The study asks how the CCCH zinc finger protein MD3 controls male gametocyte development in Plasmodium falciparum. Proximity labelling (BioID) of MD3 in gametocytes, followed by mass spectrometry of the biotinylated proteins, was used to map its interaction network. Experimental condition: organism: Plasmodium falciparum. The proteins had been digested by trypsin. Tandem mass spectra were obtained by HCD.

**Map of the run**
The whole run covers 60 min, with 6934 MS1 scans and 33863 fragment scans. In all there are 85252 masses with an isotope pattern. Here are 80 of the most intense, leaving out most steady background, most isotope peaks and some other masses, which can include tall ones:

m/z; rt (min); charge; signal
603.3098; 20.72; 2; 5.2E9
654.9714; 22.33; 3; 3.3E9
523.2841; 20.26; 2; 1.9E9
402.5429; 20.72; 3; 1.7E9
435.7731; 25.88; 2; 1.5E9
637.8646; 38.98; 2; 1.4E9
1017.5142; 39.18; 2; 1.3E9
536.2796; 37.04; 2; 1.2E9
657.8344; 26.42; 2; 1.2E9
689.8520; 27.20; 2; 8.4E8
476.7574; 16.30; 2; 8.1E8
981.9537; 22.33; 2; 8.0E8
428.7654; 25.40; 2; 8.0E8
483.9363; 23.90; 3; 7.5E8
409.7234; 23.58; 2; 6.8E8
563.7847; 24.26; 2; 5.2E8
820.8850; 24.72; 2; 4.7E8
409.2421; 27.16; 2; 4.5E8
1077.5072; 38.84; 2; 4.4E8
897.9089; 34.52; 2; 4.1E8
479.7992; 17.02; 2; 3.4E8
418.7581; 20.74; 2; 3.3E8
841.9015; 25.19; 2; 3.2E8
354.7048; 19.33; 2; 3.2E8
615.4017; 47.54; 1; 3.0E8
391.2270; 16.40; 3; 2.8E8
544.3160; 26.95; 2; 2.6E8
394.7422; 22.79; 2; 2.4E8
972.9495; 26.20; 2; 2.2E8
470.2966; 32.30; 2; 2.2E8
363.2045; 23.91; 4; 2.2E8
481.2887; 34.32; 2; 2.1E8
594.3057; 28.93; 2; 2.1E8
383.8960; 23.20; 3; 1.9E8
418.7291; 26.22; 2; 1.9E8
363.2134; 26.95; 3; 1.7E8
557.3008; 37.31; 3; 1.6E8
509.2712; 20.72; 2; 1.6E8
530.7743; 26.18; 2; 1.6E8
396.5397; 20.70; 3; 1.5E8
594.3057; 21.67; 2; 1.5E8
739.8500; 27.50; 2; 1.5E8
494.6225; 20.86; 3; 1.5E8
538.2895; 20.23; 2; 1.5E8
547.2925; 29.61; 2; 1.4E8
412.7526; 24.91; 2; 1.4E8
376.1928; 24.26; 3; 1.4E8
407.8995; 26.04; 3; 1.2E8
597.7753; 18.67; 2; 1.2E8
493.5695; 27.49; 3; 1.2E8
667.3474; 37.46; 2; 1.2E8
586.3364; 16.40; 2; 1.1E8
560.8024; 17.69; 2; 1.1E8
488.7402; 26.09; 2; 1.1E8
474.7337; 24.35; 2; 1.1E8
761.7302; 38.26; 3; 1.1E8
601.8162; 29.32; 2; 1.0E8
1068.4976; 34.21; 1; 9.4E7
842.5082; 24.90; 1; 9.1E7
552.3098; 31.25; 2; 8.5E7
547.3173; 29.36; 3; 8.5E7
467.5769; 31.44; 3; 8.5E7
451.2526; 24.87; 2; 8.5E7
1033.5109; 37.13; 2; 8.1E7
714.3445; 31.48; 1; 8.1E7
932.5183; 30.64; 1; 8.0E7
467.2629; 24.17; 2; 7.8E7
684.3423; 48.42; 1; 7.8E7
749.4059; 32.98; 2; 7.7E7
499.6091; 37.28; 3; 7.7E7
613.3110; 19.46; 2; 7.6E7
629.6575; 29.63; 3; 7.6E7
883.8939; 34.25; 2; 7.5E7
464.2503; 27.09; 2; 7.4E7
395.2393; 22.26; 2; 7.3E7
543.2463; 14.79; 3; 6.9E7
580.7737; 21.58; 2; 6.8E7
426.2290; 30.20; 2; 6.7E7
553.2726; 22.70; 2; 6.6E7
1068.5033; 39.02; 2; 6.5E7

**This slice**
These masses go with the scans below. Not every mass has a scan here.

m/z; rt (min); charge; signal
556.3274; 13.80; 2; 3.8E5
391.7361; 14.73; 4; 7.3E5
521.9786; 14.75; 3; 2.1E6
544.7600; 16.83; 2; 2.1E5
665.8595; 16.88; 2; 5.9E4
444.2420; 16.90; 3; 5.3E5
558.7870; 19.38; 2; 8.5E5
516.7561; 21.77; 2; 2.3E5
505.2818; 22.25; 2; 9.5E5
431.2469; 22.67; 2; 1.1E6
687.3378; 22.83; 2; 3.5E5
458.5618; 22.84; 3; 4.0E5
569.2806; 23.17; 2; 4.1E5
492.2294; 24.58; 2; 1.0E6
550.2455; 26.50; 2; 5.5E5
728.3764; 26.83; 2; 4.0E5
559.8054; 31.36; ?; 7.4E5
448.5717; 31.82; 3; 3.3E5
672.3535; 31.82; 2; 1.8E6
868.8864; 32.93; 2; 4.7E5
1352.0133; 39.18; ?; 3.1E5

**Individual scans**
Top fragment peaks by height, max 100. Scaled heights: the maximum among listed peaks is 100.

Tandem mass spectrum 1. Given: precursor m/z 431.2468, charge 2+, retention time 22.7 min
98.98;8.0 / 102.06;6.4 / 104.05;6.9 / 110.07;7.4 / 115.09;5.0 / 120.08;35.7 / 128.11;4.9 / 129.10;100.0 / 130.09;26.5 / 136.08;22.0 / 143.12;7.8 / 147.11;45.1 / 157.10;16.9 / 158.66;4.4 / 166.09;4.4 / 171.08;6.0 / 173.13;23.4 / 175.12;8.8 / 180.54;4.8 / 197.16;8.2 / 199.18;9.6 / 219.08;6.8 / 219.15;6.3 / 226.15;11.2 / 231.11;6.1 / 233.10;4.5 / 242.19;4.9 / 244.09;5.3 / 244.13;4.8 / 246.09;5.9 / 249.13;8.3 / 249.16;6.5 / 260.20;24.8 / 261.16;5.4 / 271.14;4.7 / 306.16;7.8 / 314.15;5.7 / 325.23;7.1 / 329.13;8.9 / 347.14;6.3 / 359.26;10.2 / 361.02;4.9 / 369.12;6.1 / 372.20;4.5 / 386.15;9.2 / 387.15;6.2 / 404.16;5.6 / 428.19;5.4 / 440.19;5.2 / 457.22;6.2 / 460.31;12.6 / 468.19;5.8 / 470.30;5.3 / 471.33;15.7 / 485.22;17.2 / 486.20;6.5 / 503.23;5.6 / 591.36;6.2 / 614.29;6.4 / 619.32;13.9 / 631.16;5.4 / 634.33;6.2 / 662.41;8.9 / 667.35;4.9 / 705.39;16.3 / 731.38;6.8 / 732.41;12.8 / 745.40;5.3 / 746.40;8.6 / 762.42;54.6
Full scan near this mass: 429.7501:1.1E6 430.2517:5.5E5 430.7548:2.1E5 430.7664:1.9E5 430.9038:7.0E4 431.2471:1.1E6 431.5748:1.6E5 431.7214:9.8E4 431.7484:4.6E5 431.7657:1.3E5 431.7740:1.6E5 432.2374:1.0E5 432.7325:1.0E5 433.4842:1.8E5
Interpretation: VGNMTVIK 99%
Annotation: 147.11 y1 +K, 260.20 y2 +I, 359.26 y3 +V, 460.31 y4 +T, 591.36 y5 +M, 705.39 y6 +N, 762.42 y7 +G, 157.10 b2 +VG, 271.14 b3 +N, 503.23 b5 +MT, 130.09 y1-NH3, 242.19 y2-H2O, 745.40 y7-NH3, 485.22 b5-H2O, 486.20 b5-NH3, 129.10 a2, 233.10 int MT, 246.09 int NM, 329.13 int NMT-H2O, 347.14 int NMT, 404.16 int GNMT, 104.05 imm M

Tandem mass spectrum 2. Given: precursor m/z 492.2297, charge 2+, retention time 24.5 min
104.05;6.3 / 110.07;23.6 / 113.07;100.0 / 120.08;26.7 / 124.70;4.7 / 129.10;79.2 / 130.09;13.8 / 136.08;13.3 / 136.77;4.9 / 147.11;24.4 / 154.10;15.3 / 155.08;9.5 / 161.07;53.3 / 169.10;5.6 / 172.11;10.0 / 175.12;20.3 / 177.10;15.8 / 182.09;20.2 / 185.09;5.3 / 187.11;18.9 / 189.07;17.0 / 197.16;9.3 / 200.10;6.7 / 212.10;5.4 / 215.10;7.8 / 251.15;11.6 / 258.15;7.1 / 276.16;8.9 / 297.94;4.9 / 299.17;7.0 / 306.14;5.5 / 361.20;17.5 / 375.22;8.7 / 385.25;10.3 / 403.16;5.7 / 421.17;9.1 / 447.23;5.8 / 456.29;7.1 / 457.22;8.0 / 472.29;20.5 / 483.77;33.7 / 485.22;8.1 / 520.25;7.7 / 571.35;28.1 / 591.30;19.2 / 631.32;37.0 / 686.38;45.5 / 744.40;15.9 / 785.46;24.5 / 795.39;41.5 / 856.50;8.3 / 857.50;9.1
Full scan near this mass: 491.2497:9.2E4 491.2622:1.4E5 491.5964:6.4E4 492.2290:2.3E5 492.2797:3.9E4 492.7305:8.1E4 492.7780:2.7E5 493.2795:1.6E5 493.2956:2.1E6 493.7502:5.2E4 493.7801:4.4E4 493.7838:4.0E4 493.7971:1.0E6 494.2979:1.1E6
Interpretation: GMGFTDVEK 99%
Annotation: 147.11 y1 +K, 276.16 y2 +E, 375.22 y3 +V, 591.30 y5 +TD, 795.39 y7 +GF, 189.07 b2 +GM, 129.10 y1-H2O, 130.09 y1-NH3, 258.15 y2-H2O, 161.07 a2, 306.14 int GFT, 421.17 int GFTD, 104.05 imm M, 120.08 imm F

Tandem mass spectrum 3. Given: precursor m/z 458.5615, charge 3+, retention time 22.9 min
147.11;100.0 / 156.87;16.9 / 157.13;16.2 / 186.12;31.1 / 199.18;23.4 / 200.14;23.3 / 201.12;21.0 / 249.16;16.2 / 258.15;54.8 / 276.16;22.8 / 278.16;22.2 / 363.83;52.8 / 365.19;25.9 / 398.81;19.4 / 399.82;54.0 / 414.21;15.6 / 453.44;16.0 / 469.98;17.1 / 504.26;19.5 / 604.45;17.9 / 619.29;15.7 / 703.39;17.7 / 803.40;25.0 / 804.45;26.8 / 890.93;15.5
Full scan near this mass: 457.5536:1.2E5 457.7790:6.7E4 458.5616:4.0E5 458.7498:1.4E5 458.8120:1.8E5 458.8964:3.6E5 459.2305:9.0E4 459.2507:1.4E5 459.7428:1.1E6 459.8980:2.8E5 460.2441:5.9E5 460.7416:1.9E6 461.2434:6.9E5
Interpretation: NIHYINDDIEK 99%
Annotation: 147.11 y1 +K, 276.16 y2 +E, 504.26 y4 +DI, 619.29 y5 +D, 365.19 b3 +NIH, 258.15 y2-H2O, 200.14 a2, 414.21 int IHY

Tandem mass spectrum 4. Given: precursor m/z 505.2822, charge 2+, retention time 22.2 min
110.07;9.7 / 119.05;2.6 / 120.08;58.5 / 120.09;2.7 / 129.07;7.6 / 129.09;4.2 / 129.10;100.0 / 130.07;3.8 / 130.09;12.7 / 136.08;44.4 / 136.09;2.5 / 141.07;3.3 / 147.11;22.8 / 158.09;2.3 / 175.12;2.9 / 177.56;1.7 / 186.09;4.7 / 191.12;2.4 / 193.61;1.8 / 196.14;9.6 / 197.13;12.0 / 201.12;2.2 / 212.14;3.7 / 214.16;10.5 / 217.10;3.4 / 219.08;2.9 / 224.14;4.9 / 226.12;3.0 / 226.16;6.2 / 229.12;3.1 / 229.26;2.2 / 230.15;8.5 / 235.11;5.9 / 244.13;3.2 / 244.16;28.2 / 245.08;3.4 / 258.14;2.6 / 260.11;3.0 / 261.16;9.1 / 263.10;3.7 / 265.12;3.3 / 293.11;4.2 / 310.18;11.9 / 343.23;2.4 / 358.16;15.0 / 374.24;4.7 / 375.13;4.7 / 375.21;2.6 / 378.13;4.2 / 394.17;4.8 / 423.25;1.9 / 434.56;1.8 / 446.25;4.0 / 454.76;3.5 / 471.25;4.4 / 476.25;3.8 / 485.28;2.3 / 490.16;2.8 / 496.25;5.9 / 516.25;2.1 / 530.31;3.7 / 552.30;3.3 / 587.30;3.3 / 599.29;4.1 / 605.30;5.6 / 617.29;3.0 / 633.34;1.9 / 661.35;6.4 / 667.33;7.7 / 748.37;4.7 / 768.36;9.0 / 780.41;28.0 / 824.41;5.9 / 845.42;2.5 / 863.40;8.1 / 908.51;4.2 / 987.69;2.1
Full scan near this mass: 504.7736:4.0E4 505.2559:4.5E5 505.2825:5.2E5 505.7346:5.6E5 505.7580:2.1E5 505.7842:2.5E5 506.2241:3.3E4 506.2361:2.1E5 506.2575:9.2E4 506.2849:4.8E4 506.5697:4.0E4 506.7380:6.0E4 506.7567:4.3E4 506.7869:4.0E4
Interpretation: TKLDELYK 99%
Annotation: 147.11 y1 +K, 310.18 y2 +Y, 552.30 y4 +EL, 667.33 y5 +D, 780.41 y6 +L, 908.51 y7 +K, 454.76 y7(2+), 230.15 b2 +TK, 343.23 b3 +L, 587.30 b5 +DE, 129.10 y1-H2O, 130.09 y1-NH3, 446.25 y7-NH3(2+), 212.14 b2-H2O, 358.16 int LDE, 471.25 int LDEL, 136.08 imm Y

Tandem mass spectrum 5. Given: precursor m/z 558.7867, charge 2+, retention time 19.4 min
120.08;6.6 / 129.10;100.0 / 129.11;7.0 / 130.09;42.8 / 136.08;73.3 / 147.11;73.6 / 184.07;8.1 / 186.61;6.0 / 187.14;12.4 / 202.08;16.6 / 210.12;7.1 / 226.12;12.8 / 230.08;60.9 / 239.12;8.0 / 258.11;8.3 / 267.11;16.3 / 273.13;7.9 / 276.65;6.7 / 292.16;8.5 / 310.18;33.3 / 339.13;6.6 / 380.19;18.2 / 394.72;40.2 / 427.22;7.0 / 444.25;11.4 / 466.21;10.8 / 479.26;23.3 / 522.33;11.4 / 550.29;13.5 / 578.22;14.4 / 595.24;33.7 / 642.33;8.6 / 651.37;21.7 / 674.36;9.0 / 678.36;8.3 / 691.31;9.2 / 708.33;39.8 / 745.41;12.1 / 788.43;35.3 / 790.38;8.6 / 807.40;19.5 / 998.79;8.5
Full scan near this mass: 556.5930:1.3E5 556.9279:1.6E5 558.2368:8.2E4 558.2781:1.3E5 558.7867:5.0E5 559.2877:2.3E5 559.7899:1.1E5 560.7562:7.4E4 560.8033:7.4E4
Interpretation: NDVHEIVYK 99%
Annotation: 147.11 y1 +K, 310.18 y2 +Y, 522.33 y4 +IV, 651.37 y5 +E, 788.43 y6 +H, 394.72 y6(2+), 444.25 y7(2+) +V, 230.08 b2 +ND, 466.21 b4 +VH, 595.24 b5 +E, 708.33 b6 +I, 807.40 b7 +V, 129.10 y1-H2O, 130.09 y1-NH3, 292.16 y2-H2O, 578.22 b5-NH3, 691.31 b6-NH3, 790.38 b7-NH3, 202.08 a2, 267.11 int HE, 380.19 int HEI, 479.26 int VHEI, 136.08 imm Y

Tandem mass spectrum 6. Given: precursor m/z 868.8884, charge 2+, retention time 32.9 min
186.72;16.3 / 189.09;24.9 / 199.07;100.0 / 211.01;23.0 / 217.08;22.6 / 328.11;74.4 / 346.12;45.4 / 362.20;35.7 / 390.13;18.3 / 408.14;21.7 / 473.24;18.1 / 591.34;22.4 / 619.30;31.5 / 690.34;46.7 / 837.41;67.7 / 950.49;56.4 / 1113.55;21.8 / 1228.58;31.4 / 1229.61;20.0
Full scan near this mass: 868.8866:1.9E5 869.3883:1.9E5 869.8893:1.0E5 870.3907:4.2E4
Interpretation: DTEYDYLFAEQTNK 99%
Annotation: 362.20 y3 +TNK, 619.30 y5 +EQ, 690.34 y6 +A, 837.41 y7 +F, 950.49 y8 +L, 1113.55 y9 +Y, 1228.58 y10 +D, 217.08 b2 +DT, 346.12 b3 +E, 199.07 b2-H2O, 328.11 b3-H2O, 189.09 a2, 390.13 int EYD-H2O, 408.14 int EYD

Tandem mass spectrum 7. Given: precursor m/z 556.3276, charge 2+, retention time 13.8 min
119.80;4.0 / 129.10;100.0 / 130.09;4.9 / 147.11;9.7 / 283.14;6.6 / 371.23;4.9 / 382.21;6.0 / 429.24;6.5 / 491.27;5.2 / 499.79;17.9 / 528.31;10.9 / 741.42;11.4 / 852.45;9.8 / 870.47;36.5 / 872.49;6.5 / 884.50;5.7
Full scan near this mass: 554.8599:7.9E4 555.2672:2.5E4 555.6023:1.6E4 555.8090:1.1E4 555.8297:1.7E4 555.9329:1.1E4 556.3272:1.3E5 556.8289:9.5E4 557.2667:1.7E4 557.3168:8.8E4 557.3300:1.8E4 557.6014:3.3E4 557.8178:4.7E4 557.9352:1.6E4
Interpretation: none found

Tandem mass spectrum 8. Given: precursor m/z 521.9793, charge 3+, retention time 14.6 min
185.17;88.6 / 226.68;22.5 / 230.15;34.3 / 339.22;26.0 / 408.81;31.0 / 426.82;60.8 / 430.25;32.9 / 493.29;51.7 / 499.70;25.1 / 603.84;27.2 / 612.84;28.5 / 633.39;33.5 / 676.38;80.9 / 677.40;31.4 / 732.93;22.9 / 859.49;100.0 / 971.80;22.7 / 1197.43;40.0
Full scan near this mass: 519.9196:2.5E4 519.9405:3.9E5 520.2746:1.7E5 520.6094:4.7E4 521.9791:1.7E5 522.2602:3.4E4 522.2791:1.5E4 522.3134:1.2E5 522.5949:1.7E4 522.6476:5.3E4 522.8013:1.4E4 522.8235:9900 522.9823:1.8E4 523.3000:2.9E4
Interpretation: VLKQVHPETGVTKK 90%
Annotation: 633.39 y6, 859.49 y8 +PE, 430.25 y8(2+), 676.38 y12(2+), 732.93 y13(2+) +L, 185.17 a2, 230.15 int TK, 493.29 int KQVH

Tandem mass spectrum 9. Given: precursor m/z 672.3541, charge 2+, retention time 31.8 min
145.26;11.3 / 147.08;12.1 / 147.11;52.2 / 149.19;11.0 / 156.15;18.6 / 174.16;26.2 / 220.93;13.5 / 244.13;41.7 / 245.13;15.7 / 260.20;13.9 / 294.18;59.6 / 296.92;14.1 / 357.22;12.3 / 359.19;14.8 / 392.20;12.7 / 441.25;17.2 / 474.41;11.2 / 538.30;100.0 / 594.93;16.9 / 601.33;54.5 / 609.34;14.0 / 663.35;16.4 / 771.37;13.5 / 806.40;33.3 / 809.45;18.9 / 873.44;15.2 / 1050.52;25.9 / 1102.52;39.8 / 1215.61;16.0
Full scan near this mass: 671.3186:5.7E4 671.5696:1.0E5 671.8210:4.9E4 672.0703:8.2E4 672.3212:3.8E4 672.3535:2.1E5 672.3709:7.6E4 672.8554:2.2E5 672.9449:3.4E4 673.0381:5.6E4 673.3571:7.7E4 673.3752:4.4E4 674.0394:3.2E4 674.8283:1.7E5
Interpretation: KLDNYTAPFFK 99%
Annotation: 147.11 y1 +K, 294.18 y2 +F, 441.25 y3 +F, 538.30 y4 +P, 609.34 y5 +A, 873.44 y7 +YT, 1102.52 y9 +DN, 1215.61 y10 +L, 357.22 b3 +KLD, 806.40 b7, 1050.52 b9 +PF, 359.19 b6-H2O(2+), 663.35 prec-H2O(2+), 245.13 int PF, 392.20 int PFF

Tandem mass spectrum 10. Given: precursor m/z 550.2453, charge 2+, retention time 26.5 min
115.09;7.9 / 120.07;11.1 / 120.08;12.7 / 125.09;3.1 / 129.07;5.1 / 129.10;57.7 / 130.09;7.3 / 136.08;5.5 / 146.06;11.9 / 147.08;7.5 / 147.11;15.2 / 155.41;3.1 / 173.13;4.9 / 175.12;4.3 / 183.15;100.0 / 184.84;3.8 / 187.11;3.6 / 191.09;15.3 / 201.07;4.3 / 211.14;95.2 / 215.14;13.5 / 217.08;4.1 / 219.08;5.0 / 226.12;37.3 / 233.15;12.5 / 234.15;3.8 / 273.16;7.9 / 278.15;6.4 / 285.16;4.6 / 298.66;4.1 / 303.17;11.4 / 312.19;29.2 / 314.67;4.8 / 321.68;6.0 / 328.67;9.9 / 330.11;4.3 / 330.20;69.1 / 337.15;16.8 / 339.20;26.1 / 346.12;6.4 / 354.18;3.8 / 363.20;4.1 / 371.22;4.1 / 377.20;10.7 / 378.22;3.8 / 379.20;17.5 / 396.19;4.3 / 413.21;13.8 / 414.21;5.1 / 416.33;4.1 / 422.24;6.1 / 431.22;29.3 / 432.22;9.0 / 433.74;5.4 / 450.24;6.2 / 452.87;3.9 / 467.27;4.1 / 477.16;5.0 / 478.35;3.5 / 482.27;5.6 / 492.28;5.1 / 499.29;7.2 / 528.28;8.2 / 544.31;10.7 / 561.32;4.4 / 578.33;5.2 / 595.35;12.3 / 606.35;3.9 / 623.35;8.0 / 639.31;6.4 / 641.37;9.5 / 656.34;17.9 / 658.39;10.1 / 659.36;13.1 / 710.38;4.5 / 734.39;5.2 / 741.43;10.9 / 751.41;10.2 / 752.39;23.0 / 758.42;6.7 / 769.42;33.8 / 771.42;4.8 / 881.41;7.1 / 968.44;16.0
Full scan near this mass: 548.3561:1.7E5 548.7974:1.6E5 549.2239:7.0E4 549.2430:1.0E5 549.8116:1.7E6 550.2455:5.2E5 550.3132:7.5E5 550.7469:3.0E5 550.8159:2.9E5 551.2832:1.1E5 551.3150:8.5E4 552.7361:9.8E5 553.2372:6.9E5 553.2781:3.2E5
Interpretation: MSEEMITMK 90%
Annotation: 147.11 y1 +K, 278.15 y2 +M, 379.20 y3 +T, 492.28 y4 +I, 881.41 y7 +EEM, 968.44 y8 +S, 219.08 b2 +MS, 477.16 b4 +EE, 129.10 y1-H2O, 130.09 y1-NH3, 201.07 b2-H2O, 330.11 b3-H2O, 191.09 a2

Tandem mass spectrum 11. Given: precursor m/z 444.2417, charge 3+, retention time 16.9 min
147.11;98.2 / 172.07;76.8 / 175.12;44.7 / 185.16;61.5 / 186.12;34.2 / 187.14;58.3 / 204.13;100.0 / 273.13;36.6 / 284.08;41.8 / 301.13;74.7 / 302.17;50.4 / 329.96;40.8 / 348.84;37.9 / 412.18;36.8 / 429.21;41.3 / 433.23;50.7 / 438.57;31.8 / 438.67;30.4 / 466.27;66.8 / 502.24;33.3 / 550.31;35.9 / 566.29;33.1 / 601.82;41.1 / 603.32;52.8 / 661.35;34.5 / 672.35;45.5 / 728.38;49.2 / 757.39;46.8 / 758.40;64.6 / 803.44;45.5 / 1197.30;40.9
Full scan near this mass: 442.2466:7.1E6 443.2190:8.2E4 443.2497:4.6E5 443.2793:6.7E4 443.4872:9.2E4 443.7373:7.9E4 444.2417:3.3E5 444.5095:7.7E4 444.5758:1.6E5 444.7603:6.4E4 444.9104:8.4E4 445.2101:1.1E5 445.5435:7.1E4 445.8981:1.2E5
Interpretation: KGNEVTVHYVGK 99%
Annotation: 147.11 y1 +K, 204.13 y2 +G, 466.27 y4 +YV, 603.32 y5 +H, 302.17 y5(2+), 803.44 y7 +TV, 601.82 y11(2+), 186.12 b2 +KG, 429.21 b4 +NE, 433.23 b8(2+), 412.18 b4-NH3, 438.57 prec-NH3(3+), 172.07 int GN, 273.13 int HY-CO, 301.13 int HY

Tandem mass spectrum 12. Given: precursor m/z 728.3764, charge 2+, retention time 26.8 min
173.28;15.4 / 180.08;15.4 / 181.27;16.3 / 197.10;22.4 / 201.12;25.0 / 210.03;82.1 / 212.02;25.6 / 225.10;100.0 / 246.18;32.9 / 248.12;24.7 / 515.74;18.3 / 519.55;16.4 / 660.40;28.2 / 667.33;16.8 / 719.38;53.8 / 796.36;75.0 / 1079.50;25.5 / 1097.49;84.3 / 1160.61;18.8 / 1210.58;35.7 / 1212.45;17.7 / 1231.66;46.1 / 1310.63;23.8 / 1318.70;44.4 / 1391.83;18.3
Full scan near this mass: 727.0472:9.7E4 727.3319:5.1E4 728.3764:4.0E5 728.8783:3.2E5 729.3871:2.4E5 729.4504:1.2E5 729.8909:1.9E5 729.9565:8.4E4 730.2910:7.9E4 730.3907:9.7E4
Interpretation: HSANGSLEVSDIVK 99%
Annotation: 246.18 y2 +VK, 660.40 y6, 1160.61 y11, 1231.66 y12 +A, 1318.70 y13 +S, 225.10 b2 +HS, 667.33 b7, 796.36 b8 +E, 1097.49 b11 +VSD, 1210.58 b12 +I, 197.10 a2, 719.38 prec-H2O(2+), 201.12 int SL

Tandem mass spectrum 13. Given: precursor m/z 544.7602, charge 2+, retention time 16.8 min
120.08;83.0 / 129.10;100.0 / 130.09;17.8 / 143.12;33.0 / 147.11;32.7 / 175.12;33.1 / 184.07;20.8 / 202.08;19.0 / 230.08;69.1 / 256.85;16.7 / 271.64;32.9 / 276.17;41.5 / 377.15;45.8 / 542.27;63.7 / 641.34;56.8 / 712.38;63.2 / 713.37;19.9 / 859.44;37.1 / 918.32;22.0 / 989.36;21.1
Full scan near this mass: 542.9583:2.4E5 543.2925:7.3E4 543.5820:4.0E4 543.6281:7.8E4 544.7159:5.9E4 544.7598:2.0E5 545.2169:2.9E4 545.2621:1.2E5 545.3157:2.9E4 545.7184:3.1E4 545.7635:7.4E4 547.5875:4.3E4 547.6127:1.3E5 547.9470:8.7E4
Interpretation: NDFAVHETR 99%
Annotation: 175.12 y1 +R, 276.17 y2 +T, 542.27 y4 +HE, 271.64 y4(2+), 641.34 y5 +V, 712.38 y6 +A, 859.44 y7 +F, 230.08 b2 +ND, 377.15 b3 +F, 202.08 a2, 120.08 imm F

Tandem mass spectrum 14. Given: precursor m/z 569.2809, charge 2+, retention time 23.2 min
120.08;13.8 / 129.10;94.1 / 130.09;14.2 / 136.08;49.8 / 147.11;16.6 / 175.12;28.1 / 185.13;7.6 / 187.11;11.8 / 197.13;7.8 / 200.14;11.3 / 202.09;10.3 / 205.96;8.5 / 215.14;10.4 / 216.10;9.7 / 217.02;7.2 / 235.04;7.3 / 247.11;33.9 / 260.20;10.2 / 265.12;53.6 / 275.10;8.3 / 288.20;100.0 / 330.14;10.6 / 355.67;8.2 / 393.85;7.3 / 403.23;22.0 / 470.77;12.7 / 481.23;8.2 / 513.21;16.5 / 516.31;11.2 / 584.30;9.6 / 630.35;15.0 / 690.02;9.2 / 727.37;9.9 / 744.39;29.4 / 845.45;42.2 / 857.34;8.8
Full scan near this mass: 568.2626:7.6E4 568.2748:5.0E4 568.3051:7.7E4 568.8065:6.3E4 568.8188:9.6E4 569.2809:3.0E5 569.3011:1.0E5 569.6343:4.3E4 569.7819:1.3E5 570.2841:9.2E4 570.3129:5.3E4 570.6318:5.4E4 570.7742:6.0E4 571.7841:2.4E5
Interpretation: EYTNNIDIR 99%
Annotation: 175.12 y1 +R, 288.20 y2 +I, 403.23 y3 +D, 516.31 y4 +I, 630.35 y5 +N, 744.39 y6 +N, 845.45 y7 +T, 727.37 y6-NH3, 275.10 b2-H2O, 265.12 a2, 216.10 int TN, 136.08 imm Y

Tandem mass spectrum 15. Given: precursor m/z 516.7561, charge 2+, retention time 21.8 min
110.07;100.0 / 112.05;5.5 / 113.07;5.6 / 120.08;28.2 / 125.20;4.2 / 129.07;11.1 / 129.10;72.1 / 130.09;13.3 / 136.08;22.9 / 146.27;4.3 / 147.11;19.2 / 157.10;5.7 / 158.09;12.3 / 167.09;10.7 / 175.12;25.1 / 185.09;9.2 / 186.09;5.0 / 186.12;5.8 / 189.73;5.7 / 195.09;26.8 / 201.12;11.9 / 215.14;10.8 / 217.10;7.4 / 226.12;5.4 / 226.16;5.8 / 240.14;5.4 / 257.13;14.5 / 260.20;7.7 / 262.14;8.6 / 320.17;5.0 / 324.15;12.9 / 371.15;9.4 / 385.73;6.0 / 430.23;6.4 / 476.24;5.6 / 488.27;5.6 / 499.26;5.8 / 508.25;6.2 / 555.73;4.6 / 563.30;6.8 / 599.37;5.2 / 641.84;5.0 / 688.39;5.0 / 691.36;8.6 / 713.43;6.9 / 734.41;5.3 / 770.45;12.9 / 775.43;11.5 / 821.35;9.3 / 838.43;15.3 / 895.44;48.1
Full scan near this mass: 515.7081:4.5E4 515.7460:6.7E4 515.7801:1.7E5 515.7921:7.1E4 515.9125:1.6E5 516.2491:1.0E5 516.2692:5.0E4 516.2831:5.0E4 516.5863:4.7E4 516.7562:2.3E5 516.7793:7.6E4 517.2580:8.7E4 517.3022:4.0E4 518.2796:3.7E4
Interpretation: HGFQSMGIR 99%
Annotation: 175.12 y1 +R, 563.30 y5, 691.36 y6 +Q, 838.43 y7 +F, 895.44 y8 +G, 195.09 b2 +HG, 158.09 y1-NH3, 324.15 b3-H2O, 167.09 a2, 508.25 prec-NH3(2+), 110.07 imm H, 120.08 imm F

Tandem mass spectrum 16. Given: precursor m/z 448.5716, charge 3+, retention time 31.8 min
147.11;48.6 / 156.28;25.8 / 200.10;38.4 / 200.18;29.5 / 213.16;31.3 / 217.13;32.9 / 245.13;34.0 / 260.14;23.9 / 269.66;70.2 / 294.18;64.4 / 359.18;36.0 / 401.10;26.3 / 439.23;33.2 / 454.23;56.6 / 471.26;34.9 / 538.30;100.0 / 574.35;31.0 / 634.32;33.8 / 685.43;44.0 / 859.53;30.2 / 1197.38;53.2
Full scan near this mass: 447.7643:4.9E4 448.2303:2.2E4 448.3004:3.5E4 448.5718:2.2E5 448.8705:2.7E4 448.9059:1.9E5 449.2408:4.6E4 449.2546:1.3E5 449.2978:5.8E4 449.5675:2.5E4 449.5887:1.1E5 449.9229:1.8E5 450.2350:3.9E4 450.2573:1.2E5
Same neutral mass as scan 9, at another charge and at about the same time. Recurring here: scan 9's y1, y2 and y4.
Interpretation: KLDNYTAPFFK 99%
Annotation: 147.11 y1 +K, 294.18 y2 +F, 538.30 y4 +PF, 269.66 y4(2+), 471.26 b4, 634.32 b5 +Y, 454.23 b4-NH3, 359.18 b6-H2O(2+), 217.13 int PF-CO, 245.13 int PF

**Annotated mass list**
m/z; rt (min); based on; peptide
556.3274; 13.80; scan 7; unassigned
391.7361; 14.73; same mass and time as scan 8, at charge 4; VLKQVHPETGVTKK
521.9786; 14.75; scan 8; VLKQVHPETGVTKK
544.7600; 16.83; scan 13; NDFAVHETR
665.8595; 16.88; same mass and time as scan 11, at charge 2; KGNEVTVHYVGK
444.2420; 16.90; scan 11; KGNEVTVHYVGK
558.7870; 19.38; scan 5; NDVHEIVYK
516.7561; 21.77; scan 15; HGFQSMGIR
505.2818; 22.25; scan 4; TKLDELYK
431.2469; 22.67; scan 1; VGNMTVIK
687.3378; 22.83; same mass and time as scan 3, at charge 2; NIHYINDDIEK
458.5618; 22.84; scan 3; NIHYINDDIEK
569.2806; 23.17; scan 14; EYTNNIDIR
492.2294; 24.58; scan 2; GMGFTDVEK
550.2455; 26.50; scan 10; MSEEMITMK
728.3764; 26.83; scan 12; HSANGSLEVSDIVK
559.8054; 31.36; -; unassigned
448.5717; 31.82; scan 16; KLDNYTAPFFK
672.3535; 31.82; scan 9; KLDNYTAPFFK
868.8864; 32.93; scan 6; DTEYDYLFAEQTNK
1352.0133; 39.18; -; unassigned